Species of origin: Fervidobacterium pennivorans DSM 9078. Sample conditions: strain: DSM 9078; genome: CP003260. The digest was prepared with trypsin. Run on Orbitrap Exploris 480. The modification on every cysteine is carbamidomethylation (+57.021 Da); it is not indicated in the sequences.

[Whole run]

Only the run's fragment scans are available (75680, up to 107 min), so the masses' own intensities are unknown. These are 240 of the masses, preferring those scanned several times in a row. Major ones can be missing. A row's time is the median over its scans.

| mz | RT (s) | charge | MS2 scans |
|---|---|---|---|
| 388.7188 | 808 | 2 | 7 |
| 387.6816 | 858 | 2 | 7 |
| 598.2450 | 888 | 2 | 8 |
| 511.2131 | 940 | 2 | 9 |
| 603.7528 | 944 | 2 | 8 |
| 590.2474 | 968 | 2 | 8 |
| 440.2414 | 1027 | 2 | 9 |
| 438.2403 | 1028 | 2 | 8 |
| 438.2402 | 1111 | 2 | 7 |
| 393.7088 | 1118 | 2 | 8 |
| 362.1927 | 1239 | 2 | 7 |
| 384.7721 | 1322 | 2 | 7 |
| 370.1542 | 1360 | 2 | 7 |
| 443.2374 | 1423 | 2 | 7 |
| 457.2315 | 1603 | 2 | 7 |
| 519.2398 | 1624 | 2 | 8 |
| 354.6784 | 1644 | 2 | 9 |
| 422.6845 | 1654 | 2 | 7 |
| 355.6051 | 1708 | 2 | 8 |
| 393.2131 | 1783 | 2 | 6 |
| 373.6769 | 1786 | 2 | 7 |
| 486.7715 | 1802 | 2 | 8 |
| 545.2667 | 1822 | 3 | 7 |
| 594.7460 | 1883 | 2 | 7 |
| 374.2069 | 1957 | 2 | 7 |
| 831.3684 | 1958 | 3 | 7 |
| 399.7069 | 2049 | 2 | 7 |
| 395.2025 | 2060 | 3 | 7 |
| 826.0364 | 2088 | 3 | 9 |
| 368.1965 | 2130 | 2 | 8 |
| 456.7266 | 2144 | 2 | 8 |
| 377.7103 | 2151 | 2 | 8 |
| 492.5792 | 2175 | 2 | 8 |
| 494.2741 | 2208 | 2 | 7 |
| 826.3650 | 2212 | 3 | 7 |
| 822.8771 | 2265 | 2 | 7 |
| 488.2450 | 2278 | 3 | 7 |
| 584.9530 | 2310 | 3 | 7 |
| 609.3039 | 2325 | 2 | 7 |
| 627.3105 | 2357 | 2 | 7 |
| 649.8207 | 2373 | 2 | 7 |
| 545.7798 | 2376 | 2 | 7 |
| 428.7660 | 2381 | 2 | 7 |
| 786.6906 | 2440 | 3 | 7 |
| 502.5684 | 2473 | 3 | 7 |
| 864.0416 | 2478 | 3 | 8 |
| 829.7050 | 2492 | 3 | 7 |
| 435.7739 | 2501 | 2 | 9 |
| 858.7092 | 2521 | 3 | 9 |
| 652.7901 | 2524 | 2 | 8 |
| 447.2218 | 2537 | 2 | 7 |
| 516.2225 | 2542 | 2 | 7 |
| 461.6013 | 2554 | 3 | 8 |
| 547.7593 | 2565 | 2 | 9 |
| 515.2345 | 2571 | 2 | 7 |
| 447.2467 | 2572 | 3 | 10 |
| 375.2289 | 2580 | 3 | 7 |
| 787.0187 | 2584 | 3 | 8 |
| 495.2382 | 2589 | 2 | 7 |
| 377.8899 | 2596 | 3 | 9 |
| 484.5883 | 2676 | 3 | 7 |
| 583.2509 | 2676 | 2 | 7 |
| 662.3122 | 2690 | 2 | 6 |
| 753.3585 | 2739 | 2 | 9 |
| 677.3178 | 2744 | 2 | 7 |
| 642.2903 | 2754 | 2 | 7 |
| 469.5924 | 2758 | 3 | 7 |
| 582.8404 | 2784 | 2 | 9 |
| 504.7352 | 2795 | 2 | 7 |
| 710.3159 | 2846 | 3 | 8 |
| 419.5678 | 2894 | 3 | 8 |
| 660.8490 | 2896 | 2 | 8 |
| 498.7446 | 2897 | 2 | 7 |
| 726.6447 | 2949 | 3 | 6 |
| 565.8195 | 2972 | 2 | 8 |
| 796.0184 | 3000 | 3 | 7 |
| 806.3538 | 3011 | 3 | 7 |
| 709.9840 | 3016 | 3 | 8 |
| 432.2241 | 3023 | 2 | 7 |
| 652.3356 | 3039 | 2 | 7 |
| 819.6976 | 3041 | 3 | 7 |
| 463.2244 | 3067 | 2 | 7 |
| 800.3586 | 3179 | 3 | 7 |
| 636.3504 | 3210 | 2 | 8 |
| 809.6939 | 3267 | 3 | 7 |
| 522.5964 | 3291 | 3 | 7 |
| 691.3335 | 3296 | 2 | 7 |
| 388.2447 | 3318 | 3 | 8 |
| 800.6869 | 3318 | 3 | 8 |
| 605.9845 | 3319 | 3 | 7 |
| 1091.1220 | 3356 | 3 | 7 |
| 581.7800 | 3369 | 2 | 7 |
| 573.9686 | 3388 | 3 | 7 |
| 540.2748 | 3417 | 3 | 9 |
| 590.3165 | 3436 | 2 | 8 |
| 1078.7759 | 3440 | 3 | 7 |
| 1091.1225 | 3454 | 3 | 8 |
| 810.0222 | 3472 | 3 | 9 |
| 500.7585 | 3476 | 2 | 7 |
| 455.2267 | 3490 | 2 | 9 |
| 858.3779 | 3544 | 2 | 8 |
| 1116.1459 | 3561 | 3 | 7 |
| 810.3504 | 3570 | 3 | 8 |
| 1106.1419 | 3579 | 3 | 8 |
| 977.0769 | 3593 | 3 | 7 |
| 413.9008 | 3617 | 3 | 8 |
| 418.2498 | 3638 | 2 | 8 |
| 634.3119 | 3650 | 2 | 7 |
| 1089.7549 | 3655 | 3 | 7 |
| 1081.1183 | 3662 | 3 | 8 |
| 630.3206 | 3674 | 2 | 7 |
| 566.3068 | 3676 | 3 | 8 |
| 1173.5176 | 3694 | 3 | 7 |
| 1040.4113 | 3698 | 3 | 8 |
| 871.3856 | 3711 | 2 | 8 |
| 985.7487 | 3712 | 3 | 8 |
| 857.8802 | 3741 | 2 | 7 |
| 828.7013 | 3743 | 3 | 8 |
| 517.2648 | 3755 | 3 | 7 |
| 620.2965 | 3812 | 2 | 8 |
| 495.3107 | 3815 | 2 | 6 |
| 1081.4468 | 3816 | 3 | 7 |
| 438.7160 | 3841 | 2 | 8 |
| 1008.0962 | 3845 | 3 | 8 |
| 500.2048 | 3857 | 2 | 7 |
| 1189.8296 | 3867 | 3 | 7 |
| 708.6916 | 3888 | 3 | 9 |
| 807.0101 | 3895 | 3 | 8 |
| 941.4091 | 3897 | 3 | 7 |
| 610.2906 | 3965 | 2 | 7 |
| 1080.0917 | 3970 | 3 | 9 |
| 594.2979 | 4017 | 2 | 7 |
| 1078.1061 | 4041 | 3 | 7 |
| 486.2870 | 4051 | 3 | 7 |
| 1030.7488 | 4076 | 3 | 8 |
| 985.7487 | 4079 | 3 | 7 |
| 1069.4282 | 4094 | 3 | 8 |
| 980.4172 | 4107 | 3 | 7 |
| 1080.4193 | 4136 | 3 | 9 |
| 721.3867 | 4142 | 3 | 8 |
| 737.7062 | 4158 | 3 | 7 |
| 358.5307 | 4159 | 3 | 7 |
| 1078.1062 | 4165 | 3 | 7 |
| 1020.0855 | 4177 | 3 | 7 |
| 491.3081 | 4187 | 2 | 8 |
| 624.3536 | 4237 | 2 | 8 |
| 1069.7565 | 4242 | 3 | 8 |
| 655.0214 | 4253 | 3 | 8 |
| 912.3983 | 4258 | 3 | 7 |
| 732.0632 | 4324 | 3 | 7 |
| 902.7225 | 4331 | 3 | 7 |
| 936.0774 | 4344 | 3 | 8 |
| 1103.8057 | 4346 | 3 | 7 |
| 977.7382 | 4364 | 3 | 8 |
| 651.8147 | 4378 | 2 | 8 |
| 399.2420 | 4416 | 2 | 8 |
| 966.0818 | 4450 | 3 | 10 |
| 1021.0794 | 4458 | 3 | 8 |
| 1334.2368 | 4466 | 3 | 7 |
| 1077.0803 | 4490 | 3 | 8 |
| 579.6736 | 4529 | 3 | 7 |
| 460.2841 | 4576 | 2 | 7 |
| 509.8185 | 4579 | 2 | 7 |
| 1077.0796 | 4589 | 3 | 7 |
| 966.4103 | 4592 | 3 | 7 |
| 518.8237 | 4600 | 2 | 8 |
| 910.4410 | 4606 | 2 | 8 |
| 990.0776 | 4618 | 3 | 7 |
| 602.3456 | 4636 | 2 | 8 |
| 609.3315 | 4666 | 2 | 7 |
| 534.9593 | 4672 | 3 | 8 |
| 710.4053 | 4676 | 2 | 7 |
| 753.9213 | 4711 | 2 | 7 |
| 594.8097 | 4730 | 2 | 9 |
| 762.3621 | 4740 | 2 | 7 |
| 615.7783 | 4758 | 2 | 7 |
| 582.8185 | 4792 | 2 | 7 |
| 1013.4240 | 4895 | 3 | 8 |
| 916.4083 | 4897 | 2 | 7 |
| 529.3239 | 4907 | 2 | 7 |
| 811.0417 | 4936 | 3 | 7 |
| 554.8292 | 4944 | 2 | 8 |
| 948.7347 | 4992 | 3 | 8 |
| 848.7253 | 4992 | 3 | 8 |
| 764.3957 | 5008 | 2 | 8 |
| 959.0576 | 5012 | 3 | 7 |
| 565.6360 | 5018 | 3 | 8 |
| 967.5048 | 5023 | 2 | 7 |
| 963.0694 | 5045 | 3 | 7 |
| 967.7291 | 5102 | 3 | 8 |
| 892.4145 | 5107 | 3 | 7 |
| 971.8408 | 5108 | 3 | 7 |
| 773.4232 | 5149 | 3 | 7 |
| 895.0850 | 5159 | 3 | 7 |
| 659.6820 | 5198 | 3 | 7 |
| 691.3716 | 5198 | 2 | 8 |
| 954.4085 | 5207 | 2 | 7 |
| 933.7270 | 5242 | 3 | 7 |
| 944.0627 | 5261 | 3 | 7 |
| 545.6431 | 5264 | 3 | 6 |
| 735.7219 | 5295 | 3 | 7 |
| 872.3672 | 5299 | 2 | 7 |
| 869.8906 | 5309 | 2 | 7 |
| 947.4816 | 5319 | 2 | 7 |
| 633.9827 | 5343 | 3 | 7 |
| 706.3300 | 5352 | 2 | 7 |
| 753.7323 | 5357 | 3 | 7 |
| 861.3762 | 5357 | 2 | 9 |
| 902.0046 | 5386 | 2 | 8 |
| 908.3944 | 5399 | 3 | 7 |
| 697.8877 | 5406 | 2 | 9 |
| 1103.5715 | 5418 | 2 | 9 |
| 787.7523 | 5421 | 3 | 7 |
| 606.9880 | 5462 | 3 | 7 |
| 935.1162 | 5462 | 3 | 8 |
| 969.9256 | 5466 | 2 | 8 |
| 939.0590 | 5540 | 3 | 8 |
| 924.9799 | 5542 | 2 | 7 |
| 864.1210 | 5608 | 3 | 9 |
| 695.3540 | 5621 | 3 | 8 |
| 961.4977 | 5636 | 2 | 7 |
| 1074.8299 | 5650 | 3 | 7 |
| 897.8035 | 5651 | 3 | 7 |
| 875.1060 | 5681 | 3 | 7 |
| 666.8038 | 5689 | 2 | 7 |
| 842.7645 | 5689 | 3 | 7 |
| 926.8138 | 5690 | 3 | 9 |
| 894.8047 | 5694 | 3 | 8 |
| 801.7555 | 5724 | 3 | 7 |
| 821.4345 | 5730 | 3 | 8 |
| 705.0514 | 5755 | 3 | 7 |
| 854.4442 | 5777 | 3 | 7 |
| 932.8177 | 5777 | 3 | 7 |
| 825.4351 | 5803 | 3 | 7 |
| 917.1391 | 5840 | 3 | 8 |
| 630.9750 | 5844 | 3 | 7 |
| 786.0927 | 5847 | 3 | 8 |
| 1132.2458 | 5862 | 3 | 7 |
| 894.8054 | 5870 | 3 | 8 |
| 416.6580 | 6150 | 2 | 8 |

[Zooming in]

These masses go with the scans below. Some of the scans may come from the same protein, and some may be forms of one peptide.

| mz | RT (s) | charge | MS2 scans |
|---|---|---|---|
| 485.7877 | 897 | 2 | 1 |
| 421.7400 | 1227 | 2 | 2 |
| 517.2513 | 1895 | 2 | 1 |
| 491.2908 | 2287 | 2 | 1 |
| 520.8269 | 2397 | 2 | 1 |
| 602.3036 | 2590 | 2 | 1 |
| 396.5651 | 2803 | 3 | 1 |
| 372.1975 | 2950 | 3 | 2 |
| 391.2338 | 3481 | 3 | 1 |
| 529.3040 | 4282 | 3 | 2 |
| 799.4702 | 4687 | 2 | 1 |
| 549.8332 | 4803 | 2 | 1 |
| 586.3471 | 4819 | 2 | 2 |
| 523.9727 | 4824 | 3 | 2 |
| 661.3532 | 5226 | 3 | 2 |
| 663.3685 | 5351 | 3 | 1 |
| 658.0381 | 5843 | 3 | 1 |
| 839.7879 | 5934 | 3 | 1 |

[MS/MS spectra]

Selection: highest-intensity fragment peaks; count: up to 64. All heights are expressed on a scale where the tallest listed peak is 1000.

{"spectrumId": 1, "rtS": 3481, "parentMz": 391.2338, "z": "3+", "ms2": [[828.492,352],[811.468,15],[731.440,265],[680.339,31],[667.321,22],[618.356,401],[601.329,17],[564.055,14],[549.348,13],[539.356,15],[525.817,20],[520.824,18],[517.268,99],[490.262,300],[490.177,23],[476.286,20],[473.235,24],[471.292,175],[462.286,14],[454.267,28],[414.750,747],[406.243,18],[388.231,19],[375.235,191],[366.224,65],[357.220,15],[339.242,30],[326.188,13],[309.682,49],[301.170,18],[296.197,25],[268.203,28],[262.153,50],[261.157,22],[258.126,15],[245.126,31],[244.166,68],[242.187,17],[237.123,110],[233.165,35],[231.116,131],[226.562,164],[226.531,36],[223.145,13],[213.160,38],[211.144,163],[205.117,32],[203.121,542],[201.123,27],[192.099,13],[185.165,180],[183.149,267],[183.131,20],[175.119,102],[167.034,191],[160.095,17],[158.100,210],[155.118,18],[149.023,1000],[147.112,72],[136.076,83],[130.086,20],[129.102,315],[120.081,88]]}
Suggested sequence: MVLPLKDLSR (99%)
Source protein: Redox-sensing transcriptional repressor Rex (rex, H9UBT4)
Fragment ions: 414.750: y7^2, 203.121: a2, 618.356: y5, 828.492: y7, 490.262: y4, 183.149: int(LP-28), 731.440: y6, 375.235: y3, 185.165: int(VL-28), 471.292: y8^2, 211.144: int(LP), 231.116: b2, 237.123: y4-17^2, 175.119: y1, 366.224: y6^2, 262.153: y2, 309.682: y5^2, 213.160: int(VL), 245.126: y2-17, 454.267: int(PLKD), 201.123: int(LS), 473.235: y4-17, 520.824: y9^2, 301.170: y5-17^2, 601.329: y5-17, 242.187: int(LK), 811.468: y7-17, 357.220: y3-18, 462.286: y8-18^2, 326.188: b3-18

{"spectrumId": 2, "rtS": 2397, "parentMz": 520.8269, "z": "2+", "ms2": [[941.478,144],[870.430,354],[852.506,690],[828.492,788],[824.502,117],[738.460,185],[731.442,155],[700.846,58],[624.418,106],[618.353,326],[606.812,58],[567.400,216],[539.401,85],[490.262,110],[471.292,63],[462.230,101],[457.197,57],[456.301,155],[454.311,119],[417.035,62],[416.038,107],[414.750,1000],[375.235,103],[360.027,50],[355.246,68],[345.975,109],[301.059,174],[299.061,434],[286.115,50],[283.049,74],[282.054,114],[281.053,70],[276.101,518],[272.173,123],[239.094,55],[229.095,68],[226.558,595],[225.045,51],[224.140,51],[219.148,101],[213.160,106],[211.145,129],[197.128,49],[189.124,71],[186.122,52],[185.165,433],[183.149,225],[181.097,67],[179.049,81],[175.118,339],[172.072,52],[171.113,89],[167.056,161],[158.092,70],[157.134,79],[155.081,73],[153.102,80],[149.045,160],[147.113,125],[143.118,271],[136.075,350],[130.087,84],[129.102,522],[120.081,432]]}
Against scan 1, this peptide measures about 131.04 Da lighter. The peaks in common include scan 1's y1, y3, y4, y5, y6, y7, y7^2 and y8^2.
Suggested sequence: VLPLKDLSR (99%)
Source protein: Redox-sensing transcriptional repressor Rex (rex, H9UBT4)
Fragment ions: 414.750: y7^2, 828.492: y7, 185.165: a2, 175.118: y1, 618.353: y5, 731.442: y6, 490.262: y4, 213.160: b2, 375.235: y3, 158.092: y1-17, 471.292: y8^2

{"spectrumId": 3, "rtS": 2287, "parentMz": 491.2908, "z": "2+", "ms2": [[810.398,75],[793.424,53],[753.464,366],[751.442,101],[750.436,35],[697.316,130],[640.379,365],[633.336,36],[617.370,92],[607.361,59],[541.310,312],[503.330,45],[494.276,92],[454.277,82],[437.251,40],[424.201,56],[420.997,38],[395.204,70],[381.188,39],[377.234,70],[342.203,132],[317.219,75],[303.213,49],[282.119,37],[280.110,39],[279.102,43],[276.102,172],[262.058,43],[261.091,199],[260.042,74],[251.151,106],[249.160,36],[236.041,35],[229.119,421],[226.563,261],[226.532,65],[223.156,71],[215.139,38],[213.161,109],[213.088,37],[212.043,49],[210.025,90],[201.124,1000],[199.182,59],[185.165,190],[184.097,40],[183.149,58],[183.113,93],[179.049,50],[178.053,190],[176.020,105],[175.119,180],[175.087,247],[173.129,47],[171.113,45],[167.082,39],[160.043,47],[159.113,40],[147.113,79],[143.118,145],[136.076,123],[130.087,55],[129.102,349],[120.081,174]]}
Suggested sequence: DLLVSHGIK (99%)
Source protein: Redox-sensing transcriptional repressor Rex (rex, H9UBT4)
Fragment ions: 201.124: a2, 229.119: b2, 753.464: y7, 640.379: y6, 129.102: y1-18, 541.310: y5, 342.203: b3, 454.277: y4, 147.113: y1, 317.219: y3, 377.234: y7^2, 395.204: int(SHGI), 130.087: y1-17, 437.251: y4-17, 381.188: int(VSHG), 282.119: int(SHG)

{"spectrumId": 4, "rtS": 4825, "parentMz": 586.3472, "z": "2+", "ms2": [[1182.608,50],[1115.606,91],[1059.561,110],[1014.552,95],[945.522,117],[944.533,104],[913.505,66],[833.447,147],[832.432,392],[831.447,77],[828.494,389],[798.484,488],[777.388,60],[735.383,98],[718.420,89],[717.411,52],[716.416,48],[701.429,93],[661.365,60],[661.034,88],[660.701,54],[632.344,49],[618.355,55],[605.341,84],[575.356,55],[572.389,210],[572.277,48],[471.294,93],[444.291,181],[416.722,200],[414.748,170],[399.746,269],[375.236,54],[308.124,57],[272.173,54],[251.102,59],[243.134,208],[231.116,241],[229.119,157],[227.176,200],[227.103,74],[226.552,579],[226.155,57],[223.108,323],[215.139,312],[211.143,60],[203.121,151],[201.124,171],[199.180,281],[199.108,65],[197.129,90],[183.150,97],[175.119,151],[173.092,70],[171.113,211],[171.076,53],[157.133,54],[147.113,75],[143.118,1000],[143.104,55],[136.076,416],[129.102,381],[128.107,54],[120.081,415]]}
The same neutral mass as scan 1, in a different charge state, but 22 min later. Recurring here: scan 1's b2, y1, y3, y5, y7, y7^2 and y8^2.
Suggested sequence: MVLPLKDLSR (70%)
Source protein: Redox-sensing transcriptional repressor Rex (rex, H9UBT4), if the peptide is right
Fragment ions: 828.494: y7, 231.116: b2, 414.748: y7^2, 203.121: a2, 175.119: y1, 471.294: y8^2, 618.355: y5, 375.236: y3

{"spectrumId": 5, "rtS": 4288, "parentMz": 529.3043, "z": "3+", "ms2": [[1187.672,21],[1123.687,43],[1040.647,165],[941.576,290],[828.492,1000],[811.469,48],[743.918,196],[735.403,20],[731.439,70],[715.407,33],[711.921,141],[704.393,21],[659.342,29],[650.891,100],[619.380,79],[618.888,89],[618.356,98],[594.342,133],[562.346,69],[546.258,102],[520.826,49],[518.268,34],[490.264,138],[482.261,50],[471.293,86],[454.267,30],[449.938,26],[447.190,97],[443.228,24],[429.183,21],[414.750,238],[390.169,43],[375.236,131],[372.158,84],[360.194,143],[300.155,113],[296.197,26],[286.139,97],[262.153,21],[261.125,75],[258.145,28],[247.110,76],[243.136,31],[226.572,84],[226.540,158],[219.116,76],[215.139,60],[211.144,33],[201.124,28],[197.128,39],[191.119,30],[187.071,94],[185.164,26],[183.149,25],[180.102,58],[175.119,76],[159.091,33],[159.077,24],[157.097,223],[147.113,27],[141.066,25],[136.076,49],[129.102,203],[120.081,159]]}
Compared with scan 1, the neutral mass is about 414.21 Da heavier. The peaks in common include scan 1's y3, y4, y5, y6, y7, y7^2, y8^2 and y9^2.
Suggested sequence: VGELM[Oxidation]VLPLKDLSR (99%)
Source protein: Redox-sensing transcriptional repressor Rex (rex, H9UBT4)
Fragment ions: 828.492: y7, 941.576: y8, 414.750: y7^2, 157.097: b2, 129.102: a2, 743.918: y13^2, 1040.647: y9, 360.194: int(LM[Oxidation]V), 711.921: y13-64^2, 490.264: y4, 594.342: y10^2, 375.236: y3, 300.155: int(GEL), 546.258: b5, 650.891: y11^2, 618.356: y5, 286.139: b3, 447.190: int(GELM[Oxidation]), 187.071: int(GE), 618.888: y11-64^2, 471.293: y8^2, 372.158: int(ELM[Oxidation]-18), 219.116: int(M[Oxidation]V-28), 175.119: y1, 247.110: int(M[Oxidation]V), 261.125: int(LM[Oxidation]), 731.439: y6, 562.346: y10-64^2, 482.261: b5-64, 520.826: y9^2, 811.469: y7-17, 1123.687: y10-64, 390.169: int(ELM[Oxidation]), 518.268: a5, 715.407: y12^2, 211.144: int(LP), 454.267: int(PLKD), 258.145: a3, 201.124: int(LS), 183.149: int(LP-28), 159.077: int(GE-28), 1187.672: y10, 262.153: y2, 735.403: y13-17^2

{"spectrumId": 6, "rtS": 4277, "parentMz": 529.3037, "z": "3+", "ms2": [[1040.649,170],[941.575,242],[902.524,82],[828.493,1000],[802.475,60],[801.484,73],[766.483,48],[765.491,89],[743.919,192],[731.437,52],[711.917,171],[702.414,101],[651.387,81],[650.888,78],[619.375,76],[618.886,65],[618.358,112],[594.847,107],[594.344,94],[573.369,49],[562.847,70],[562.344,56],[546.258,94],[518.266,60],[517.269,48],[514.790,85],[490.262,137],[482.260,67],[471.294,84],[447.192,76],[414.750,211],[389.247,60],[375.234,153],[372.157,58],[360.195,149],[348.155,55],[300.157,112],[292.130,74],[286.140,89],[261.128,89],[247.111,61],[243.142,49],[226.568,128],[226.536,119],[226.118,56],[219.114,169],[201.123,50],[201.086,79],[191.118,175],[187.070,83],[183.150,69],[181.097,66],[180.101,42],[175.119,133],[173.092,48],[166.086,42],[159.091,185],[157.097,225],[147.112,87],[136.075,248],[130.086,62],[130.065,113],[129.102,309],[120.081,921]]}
The same precursor as scan 5 and at about the same time. The peaks in common include that scan's y7, y7^2, y8, y8^2, y9, y10^2, y11^2 and y13^2.
Suggested sequence: VGELM[Oxidation]VLPLKDLSR (99%)
Source protein: Redox-sensing transcriptional repressor Rex (rex, H9UBT4)
Fragment ions: 828.493: y7, 129.102: a2, 941.575: y8, 157.097: b2, 414.750: y7^2, 743.919: y13^2, 711.917: y13-64^2, 1040.649: y9, 219.114: int(M[Oxidation]V-28), 375.234: y3, 360.195: int(LM[Oxidation]V), 490.262: y4, 175.119: y1, 300.157: int(GEL), 618.358: y5, 594.847: y10^2 13C, 546.258: b5, 594.344: y10^2, 261.128: int(LM[Oxidation]), 286.140: b3, 471.294: y8^2, 187.070: int(GE), 651.387: y11^2 13C, 650.888: y11^2, 447.192: int(GELM[Oxidation]), 562.847: y10-64^2 13C, 482.260: b5-64, 618.886: y11-64^2, 247.111: int(M[Oxidation]V), 518.266: a5, 562.344: y10-64^2, 731.437: y6, 201.123: int(LS)

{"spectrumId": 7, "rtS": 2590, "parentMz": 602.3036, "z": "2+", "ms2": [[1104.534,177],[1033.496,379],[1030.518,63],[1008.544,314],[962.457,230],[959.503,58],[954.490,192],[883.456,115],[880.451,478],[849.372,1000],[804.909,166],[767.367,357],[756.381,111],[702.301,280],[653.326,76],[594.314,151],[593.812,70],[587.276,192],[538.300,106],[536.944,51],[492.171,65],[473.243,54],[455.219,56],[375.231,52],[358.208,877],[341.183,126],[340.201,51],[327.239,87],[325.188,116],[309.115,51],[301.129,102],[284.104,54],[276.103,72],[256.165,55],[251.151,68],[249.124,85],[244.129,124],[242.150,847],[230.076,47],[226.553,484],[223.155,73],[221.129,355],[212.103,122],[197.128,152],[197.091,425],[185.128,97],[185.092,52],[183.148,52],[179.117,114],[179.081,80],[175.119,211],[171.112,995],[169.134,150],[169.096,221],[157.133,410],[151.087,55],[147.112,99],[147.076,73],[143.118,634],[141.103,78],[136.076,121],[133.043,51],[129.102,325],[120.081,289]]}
Suggested sequence: VAAIFDNDPNK (99%)
Source protein: Redox-sensing transcriptional repressor Rex (rex, H9UBT4)
Fragment ions: 849.372: y7, 171.112: b2, 358.208: y3, 242.150: b3, 143.118: a2, 157.133: int(AI-28), 1033.496: y9, 129.102: y1-18, 120.081: imm F, 702.301: y6, 962.457: y8, 587.276: y5, 1104.534: y10, 341.183: y3-17, 244.129: y2-17, 212.103: int(PN), 147.112: y1, 185.128: int(AI), 492.171: int(FDND), 455.219: y4-18, 256.165: int(AAI), 473.243: y4, 230.076: int(DN)

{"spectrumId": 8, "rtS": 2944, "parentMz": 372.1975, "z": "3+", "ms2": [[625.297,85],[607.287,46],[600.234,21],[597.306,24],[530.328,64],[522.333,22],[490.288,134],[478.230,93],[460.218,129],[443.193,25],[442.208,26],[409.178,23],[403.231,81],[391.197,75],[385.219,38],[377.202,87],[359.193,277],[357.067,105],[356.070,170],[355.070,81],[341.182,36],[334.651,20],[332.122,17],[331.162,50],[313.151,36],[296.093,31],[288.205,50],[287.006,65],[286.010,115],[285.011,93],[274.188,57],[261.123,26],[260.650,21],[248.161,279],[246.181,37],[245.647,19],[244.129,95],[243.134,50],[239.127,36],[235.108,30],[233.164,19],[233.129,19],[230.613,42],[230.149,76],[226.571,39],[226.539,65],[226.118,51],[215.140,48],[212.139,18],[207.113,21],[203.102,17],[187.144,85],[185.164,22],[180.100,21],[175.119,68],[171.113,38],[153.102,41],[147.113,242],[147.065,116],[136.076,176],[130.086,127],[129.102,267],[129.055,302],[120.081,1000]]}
Suggested sequence: KDFSFLETK (99%)
Source protein: Redox-sensing transcriptional repressor Rex (rex, H9UBT4)
Fragment ions: 120.081: imm F, 248.161: y2, 359.193: y3-18, 129.102: y1-18, 147.113: y1, 490.288: y4, 460.218: b4-18, 130.086: y1-17, 244.129: b2, 478.230: b4, 377.202: y3, 625.297: b5, 230.149: y2-18, 391.197: b3, 226.118: b2-18, 243.134: int(LE), 215.140: int(LE-28), 607.287: b5-18, 230.613: b4-18^2, 313.151: b5^2, 235.108: int(FS), 597.306: a5, 180.100: y3-18^2, 207.113: int(FS-28), 245.647: y4^2

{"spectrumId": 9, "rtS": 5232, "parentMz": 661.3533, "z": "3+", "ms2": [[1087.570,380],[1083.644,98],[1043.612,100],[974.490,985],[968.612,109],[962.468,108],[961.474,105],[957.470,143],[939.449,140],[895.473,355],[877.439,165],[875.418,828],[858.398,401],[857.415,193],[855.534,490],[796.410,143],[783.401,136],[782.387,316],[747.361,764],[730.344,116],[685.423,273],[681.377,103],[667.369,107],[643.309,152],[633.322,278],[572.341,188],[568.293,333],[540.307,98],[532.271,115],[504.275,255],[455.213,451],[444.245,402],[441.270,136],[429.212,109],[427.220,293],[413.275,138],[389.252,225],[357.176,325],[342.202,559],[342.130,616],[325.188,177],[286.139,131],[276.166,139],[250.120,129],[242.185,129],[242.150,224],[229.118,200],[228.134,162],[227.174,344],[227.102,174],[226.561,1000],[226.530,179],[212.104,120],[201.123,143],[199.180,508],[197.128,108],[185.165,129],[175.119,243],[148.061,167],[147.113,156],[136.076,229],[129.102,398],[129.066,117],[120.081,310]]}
Suggested sequence: ILDVPEDIIVQNEDITR (99%)
Source protein: Redox-sensing transcriptional repressor Rex (rex, H9UBT4)
Fragment ions: 974.490: y8, 875.418: y7, 747.361: y6, 342.130: int(PED), 342.202: b3, 199.180: a2, 455.213: int(PEDI), 858.398: y7-17, 1087.570: y9, 895.473: b8, 227.174: b2, 568.293: int(PEDII), 782.387: b7, 633.322: y5, 504.275: y4, 175.119: y1, 389.252: y3, 229.118: int(LD), 857.415: y7-18, 227.102: int(PE), 228.134: int(VQ), 957.470: y8-17, 201.123: int(LD-28), 276.166: y2, 413.275: a4, 441.270: b4, 730.344: y6-17, 429.212: y7-18^2, 197.128: int(VP), 667.369: b6

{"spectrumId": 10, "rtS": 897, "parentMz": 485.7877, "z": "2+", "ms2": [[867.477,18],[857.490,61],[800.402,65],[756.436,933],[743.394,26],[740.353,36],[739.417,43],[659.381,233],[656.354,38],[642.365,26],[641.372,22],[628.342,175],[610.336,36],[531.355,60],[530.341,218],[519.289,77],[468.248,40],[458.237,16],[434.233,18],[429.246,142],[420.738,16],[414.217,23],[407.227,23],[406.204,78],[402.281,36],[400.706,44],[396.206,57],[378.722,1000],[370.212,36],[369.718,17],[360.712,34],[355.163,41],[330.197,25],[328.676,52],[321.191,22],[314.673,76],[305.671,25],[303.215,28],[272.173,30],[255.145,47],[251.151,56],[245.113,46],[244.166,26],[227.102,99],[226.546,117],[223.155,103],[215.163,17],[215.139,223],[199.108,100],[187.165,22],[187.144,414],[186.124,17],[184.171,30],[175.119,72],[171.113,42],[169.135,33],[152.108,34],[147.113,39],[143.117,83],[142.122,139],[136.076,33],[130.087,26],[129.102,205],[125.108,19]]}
Suggested sequence: ITPEQVRK (99%)
Source protein: Redox-sensing transcriptional repressor Rex (rex, H9UBT4)
Fragment ions: 378.722: y6^2, 756.436: y6, 187.144: a2, 659.381: y5, 215.139: b2, 530.341: y4, 129.102: y1-18, 429.246: y7^2, 199.108: int(TP), 227.102: int(PE), 857.490: y7, 739.417: y6-17, 171.113: int(TP-28), 355.163: int(PEQ), 147.113: y1, 402.281: y3, 370.212: y6-17^2, 303.215: y2, 130.087: y1-17, 642.365: y5-17, 330.197: y5^2, 641.372: y5-18, 321.191: y5-18^2, 369.718: y6-18^2, 420.738: y7-17^2

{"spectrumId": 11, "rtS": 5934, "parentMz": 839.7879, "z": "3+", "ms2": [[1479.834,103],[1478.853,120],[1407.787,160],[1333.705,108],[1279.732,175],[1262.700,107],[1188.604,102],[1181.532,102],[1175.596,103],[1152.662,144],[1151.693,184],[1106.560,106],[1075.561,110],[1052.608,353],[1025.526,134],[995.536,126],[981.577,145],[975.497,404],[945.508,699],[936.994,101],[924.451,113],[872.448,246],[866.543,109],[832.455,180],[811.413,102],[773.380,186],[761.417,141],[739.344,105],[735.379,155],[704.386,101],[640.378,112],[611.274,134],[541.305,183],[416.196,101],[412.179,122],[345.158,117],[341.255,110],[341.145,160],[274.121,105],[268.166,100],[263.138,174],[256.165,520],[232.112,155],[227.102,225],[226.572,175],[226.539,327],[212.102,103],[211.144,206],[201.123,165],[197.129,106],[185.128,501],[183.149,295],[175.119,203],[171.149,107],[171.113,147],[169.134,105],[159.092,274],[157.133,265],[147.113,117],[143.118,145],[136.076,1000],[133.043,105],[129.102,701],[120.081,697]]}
Relative to scan 3, this peptide measures about 1535.77 Da heavier. Recurring here: scan 3's y1, y5 and y6.
Suggested sequence: IAAICVPENAAQQVADLLVSHGIK (99%)
Source protein: Redox-sensing transcriptional repressor Rex (rex, H9UBT4)
Fragment ions: 129.102: y1-18, 945.508: y18^2, 256.165: b3, 185.128: b2, 1052.608: y10, 157.133: a2, 1151.693: y11, 541.305: y5, 832.455: y16^2, 1279.732: y12, 341.145: int(PEN), 1407.787: y13, 981.577: y9, 611.274: int(PENAAQ), 412.179: int(PENA), 1478.853: y14, 345.158: int(AIC), 147.113: y1, 640.378: y6, 866.543: y8, 1262.700: y12-17, 133.043: imm C(cam), 416.196: int(AAIC), 936.994: y18-17^2

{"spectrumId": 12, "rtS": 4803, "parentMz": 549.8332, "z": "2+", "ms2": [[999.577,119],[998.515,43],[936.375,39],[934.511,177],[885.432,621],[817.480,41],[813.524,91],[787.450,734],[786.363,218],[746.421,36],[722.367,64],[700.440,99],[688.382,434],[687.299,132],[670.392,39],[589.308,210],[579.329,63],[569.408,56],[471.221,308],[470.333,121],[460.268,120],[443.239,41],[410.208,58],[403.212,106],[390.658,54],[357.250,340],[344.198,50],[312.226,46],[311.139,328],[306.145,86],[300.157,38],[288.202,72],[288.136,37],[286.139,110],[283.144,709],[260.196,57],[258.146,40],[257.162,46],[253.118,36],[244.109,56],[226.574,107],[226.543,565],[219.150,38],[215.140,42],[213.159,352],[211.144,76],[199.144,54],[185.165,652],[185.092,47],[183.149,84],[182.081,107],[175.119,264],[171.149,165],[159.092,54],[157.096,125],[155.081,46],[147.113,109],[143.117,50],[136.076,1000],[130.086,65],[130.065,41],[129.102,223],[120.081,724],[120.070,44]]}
Against scan 5, the neutral mass is about 487.24 Da lighter. Recurring here: that scan's b2 and b3. Moved by the same mass: that scan's y10 to 700.440 (y6 here).
Suggested sequence: VGELMVLPLK (90%)
Source protein: Redox-sensing transcriptional repressor Rex (rex, H9UBT4)
Fragment ions: 357.250: y3, 129.102: a2, 157.096: b2, 470.333: y4, 999.577: y9, 286.139: b3, 147.113: y1, 700.440: y6, 813.524: y7, 130.086: y1-17, 260.196: y2, 569.408: y5, 258.146: a3

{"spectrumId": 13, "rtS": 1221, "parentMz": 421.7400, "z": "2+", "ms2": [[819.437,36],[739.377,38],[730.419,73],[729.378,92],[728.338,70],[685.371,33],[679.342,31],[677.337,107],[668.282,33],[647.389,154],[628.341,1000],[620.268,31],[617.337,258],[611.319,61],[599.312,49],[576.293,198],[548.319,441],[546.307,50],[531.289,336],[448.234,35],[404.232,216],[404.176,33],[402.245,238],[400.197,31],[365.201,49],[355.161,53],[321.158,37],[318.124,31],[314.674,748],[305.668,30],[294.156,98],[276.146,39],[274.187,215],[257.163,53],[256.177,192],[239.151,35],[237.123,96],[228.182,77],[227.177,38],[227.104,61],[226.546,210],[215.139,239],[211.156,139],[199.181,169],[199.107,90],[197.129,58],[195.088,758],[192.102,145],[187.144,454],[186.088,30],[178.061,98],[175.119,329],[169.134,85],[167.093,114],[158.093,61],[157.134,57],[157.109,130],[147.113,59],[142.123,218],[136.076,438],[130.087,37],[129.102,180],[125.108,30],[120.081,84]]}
Against scan 10, the neutral mass is about 128.10 Da lighter. Shared peaks include scan 10's b2. Moved by the same mass: scan 10's y2 to 175.119 (y1 here), y3 to 274.187 (y2 here), y4 to 402.245 (y3 here), y5 to 531.289 (y4 here), y6 to 628.341 (y5 here).
Suggested sequence: ITPEQVR (99%)
Source protein: Redox-sensing transcriptional repressor Rex (rex, H9UBT4)
Fragment ions: 628.341: y5, 314.674: y5^2, 187.144: a2, 531.289: y4, 175.119: y1, 215.139: b2, 402.245: y3, 274.187: y2, 256.177: y2-18, 157.109: y1-18, 199.107: int(TP), 611.319: y5-17, 227.104: int(PE), 158.093: y1-17, 197.129: b2-18, 257.163: y2-17, 355.161: int(PEQ), 365.201: y6^2, 305.668: y5-18^2

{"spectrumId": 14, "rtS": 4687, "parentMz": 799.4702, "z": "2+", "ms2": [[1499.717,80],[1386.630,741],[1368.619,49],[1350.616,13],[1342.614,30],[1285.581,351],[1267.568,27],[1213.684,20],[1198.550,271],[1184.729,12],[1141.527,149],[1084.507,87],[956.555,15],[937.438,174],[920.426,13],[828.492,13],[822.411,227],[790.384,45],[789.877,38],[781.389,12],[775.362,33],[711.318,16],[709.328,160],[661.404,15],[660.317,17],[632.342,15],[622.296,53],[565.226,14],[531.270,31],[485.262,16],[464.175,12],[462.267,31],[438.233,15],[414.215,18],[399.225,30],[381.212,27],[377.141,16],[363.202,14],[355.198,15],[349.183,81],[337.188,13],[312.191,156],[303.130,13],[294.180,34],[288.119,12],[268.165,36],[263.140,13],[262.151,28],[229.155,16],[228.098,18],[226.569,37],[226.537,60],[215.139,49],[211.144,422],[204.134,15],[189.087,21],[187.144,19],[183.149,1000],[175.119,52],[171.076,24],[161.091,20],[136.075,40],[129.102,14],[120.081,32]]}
Suggested sequence: LYHALLSQLLIEGK (60%)
Source protein: Redox-sensing transcriptional repressor Rex (rex, H9UBT4), if the peptide is right
Fragment ions: 136.075: imm Y, 414.215: b3, 204.134: y2, 661.404: y12^2, 129.102: y1-18, 1184.729: y11

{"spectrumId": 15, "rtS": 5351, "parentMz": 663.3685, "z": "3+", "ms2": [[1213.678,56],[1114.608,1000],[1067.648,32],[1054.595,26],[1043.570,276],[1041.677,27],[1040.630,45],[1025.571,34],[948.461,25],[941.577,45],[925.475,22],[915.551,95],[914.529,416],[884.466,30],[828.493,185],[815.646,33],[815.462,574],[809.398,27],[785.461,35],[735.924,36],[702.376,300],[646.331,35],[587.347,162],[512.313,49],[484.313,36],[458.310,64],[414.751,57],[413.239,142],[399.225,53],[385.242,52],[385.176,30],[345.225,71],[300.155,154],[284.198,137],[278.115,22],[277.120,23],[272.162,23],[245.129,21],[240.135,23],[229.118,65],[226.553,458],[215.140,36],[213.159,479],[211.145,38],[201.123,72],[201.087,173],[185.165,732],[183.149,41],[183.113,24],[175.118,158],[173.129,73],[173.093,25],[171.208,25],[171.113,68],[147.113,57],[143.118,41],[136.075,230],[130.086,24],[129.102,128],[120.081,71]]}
Against scan 5, this peptide measures about 402.19 Da heavier. The peaks in common include scan 5's y1, y7, y7^2, y8 and y9. Shifted by that mass: scan 5's b5 to 948.461 (b9 here).
Suggested sequence: IGTM[Oxidation]VGELMVLPLKDLSR (90%)
Source protein: Redox-sensing transcriptional repressor Rex (rex, H9UBT4)
Fragment ions: 828.493: y7, 175.118: y1, 171.113: b2, 414.751: y7^2, 512.313: y9-17^2, 1040.630: y9, 941.577: y8, 143.118: a2, 735.924: y13^2, 785.461: y14^2, 948.461: b9, 272.162: b3, 245.129: y2-17
Probable second peptide in the scan: LVAEVIDELGIR/2 at m/z 663.88, with 213.159: b2, 284.198: b3, 345.225: y3, 413.239: b4, 458.310: y4, 587.347: y5, 702.376: y6, 815.462: y7, 914.529: y8, 1043.570: y9, 1114.608: y10, 1213.678: y11

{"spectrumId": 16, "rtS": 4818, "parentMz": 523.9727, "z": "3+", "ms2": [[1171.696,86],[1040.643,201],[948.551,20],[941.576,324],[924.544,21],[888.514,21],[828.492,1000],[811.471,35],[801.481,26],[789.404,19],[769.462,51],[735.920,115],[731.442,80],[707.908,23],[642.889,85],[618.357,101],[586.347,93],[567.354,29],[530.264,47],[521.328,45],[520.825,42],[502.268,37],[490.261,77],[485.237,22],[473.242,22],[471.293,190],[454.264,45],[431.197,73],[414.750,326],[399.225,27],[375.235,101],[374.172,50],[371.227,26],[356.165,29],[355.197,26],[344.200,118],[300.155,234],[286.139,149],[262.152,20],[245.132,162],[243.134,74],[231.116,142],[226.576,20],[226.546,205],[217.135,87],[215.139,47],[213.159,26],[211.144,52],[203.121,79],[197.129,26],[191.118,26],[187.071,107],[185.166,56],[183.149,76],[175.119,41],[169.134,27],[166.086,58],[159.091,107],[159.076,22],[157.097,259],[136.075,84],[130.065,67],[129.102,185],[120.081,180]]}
Relative to scan 6, the neutral mass is about 15.99 Da lighter. Shared peaks include that scan's y4, y5, y6, y7, y7^2, y8, y8^2 and y9. Moved by the same mass, divided by the ion's charge: that scan's b5 to 530.264, y10^2 to 586.347, y11^2 to 642.889, y13^2 to 735.920.
Suggested sequence: VGELMVLPLKDLSR (99%)
Source protein: Redox-sensing transcriptional repressor Rex (rex, H9UBT4)
Fragment ions: 828.492: y7, 414.750: y7^2, 941.576: y8, 157.097: b2, 300.155: int(GEL), 1040.643: y9, 471.293: y8^2, 129.102: a2, 245.132: int(LM), 286.139: b3, 231.116: int(MV), 344.200: int(LMV), 735.920: y13^2, 187.071: int(GE), 375.235: y3, 618.357: y5, 586.347: y10^2, 217.135: int(LM-28), 1171.696: y10, 642.889: y11^2, 731.442: y6, 203.121: int(MV-28), 490.261: y4, 183.149: int(LP-28), 243.134: int(EL), 431.197: int(GELM), 185.166: int(VL-28), 211.144: int(LP), 374.172: int(ELM), 530.264: b5, 215.139: int(EL-28), 454.264: int(PLKD), 521.328: y9^2 13C, 520.825: y9^2, 175.119: y1, 502.268: a5, 811.471: y7-17, 356.165: int(ELM-18), 567.354: int(PLKDL), 399.225: b4, 371.227: a4, 213.159: int(VL), 159.076: int(GE-28), 473.242: int(ELMV), 924.544: y8-17, 262.152: y2

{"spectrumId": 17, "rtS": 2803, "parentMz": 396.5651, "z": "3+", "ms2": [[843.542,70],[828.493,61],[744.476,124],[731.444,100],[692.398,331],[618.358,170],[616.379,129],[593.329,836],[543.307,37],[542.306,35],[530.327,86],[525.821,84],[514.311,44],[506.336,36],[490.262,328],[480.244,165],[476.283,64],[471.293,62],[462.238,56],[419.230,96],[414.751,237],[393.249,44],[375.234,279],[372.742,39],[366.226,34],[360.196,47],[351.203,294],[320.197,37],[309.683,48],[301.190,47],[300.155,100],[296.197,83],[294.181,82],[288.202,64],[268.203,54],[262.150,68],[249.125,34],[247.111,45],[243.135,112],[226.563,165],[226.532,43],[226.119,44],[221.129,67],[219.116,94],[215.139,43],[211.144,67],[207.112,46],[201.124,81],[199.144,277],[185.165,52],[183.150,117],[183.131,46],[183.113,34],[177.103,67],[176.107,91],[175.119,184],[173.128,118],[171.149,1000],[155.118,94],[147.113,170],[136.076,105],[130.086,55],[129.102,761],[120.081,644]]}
Against scan 1, this peptide measures about 15.99 Da heavier. Shared peaks include that scan's y4, y5, y5^2, y6, y6^2, y7, y7^2 and y8^2. Moved by the same mass: scan 1's b2 to 247.111.
Suggested sequence: M[Oxidation]VLPLKDLSR (99%)
Source protein: Redox-sensing transcriptional repressor Rex (rex, H9UBT4)
Fragment ions: 490.262: y4, 375.234: y3, 414.751: y7^2, 175.119: y1, 618.358: y5, 731.444: y6, 219.116: a2, 296.197: b3-64, 262.150: y2, 471.293: y8^2, 828.493: y7, 309.683: y5^2, 360.196: b3, 247.111: b2, 393.249: b4-64, 506.336: b5-64, 183.113: b2-64, 366.226: y6^2

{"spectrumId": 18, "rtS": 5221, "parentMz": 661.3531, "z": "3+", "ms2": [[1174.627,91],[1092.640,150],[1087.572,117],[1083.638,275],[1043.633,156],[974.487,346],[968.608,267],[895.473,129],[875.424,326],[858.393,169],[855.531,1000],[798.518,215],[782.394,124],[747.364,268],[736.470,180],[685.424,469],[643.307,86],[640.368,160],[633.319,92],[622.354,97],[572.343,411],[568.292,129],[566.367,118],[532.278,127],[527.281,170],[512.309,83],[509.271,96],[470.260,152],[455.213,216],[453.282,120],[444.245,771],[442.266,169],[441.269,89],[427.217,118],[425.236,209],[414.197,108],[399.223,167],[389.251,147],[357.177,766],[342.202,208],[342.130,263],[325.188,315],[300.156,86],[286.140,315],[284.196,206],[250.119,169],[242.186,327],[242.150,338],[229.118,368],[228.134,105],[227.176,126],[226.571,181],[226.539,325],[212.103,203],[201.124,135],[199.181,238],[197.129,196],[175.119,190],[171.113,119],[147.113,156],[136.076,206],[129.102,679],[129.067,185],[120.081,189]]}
Same precursor as scan 9 and at about the same time. Recurring here: that scan's b8, y1, y3, y5, y6, y7, y8 and y9.
Suggested sequence: ILDVPEDIIVQNEDITR (99%)
Source protein: Redox-sensing transcriptional repressor Rex (rex, H9UBT4)
Fragment ions: 974.487: y8, 875.424: y7, 747.364: y6, 199.181: a2, 342.202: b3, 175.119: y1, 858.393: y7-17, 389.251: y3, 895.473: b8, 227.176: b2, 782.394: b7, 1087.572: y9, 633.319: y5, 441.269: b4

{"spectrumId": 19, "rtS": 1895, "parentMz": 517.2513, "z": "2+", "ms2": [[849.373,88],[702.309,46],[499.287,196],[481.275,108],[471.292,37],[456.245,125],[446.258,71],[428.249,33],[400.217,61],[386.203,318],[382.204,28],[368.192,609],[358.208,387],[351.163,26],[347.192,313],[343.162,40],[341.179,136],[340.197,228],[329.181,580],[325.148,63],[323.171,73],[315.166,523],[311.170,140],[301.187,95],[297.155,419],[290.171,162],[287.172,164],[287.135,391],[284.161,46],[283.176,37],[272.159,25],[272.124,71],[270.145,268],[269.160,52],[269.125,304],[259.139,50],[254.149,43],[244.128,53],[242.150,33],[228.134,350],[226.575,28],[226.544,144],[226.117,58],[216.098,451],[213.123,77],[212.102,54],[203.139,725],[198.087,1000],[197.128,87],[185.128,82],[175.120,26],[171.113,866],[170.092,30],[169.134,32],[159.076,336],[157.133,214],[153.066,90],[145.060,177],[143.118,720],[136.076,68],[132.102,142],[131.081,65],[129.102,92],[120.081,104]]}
Suggested sequence: AIFDNDPNK (50%)
Source protein: Redox-sensing transcriptional repressor Rex (rex, H9UBT4), if the peptide is right
Fragment ions: 358.208: y3, 340.197: y3-18, 157.133: a2, 341.179: y3-17, 120.081: imm F, 129.102: y1-18, 849.373: y7, 185.128: b2, 244.128: y2-17, 702.309: y6

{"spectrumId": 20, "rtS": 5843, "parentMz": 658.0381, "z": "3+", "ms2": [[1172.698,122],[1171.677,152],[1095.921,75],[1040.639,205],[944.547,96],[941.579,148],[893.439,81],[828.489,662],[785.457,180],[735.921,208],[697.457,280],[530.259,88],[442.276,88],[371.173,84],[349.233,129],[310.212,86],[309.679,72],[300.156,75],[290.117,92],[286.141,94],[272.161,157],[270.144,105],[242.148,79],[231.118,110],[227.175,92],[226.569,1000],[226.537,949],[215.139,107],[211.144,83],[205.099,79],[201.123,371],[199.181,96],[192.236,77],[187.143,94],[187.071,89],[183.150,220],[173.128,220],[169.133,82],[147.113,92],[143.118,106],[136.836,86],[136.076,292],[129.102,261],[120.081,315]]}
Against scan 15, the neutral mass is about 15.99 Da lighter. The peaks in common include scan 15's b3, y7, y8, y9, y13^2 and y14^2.
Suggested sequence: IGTMVGELMVLPLKDLSR (90%)
Source protein: Redox-sensing transcriptional repressor Rex (rex, H9UBT4)
Fragment ions: 828.489: y7, 735.921: y13^2, 1040.639: y9, 785.457: y14^2, 272.161: b3, 1171.677: y10, 941.579: y8, 143.118: a2, 286.141: int(VGE), 290.117: int(GTM), 310.212: int(VLP), 300.156: int(GEL), 309.679: y5^2

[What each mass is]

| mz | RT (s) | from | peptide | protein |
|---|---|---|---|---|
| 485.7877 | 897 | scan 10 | ITPEQVRK | rex |
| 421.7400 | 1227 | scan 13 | ITPEQVR | rex |
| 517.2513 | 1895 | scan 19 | AIFDNDPNK (only a guess) | rex, if the peptide is right |
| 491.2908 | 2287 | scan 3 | DLLVSHGIK | rex |
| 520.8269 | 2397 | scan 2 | VLPLKDLSR | rex |
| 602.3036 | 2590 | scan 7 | VAAIFDNDPNK | rex |
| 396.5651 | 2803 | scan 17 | M[Oxidation]VLPLKDLSR | rex |
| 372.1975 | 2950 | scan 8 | KDFSFLETK | rex |
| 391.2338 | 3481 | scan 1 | MVLPLKDLSR | rex |
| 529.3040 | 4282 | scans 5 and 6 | VGELM[Oxidation]VLPLKDLSR | rex |
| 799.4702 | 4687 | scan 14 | LYHALLSQLLIEGK (uncertain) | rex, if the peptide is right |
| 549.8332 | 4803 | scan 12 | VGELMVLPLK | rex |
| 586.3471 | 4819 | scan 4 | MVLPLKDLSR (uncertain) | rex, if the peptide is right |
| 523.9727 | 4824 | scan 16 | VGELMVLPLKDLSR | rex |
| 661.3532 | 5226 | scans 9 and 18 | ILDVPEDIIVQNEDITR | rex |
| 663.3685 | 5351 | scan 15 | IGTM[Oxidation]VGELMVLPLKDLSR | rex |
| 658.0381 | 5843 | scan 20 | IGTMVGELMVLPLKDLSR | rex |
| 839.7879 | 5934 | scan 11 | IAAICVPENAAQQVADLLVSHGIK | rex |

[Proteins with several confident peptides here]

- Scans 1, 2, 3, 5, 6, 7, 8, 9, 10, 11, 12, 13, 15, 16, 17, 18 and 20: 12 peptides of Redox-sensing transcriptional repressor Rex (rex, H9UBT4). These scans cover residues 49-64, 117-145, 154-177 and 186-202 of its 231 residues. Scans 4, 14 and 19 may belong here too.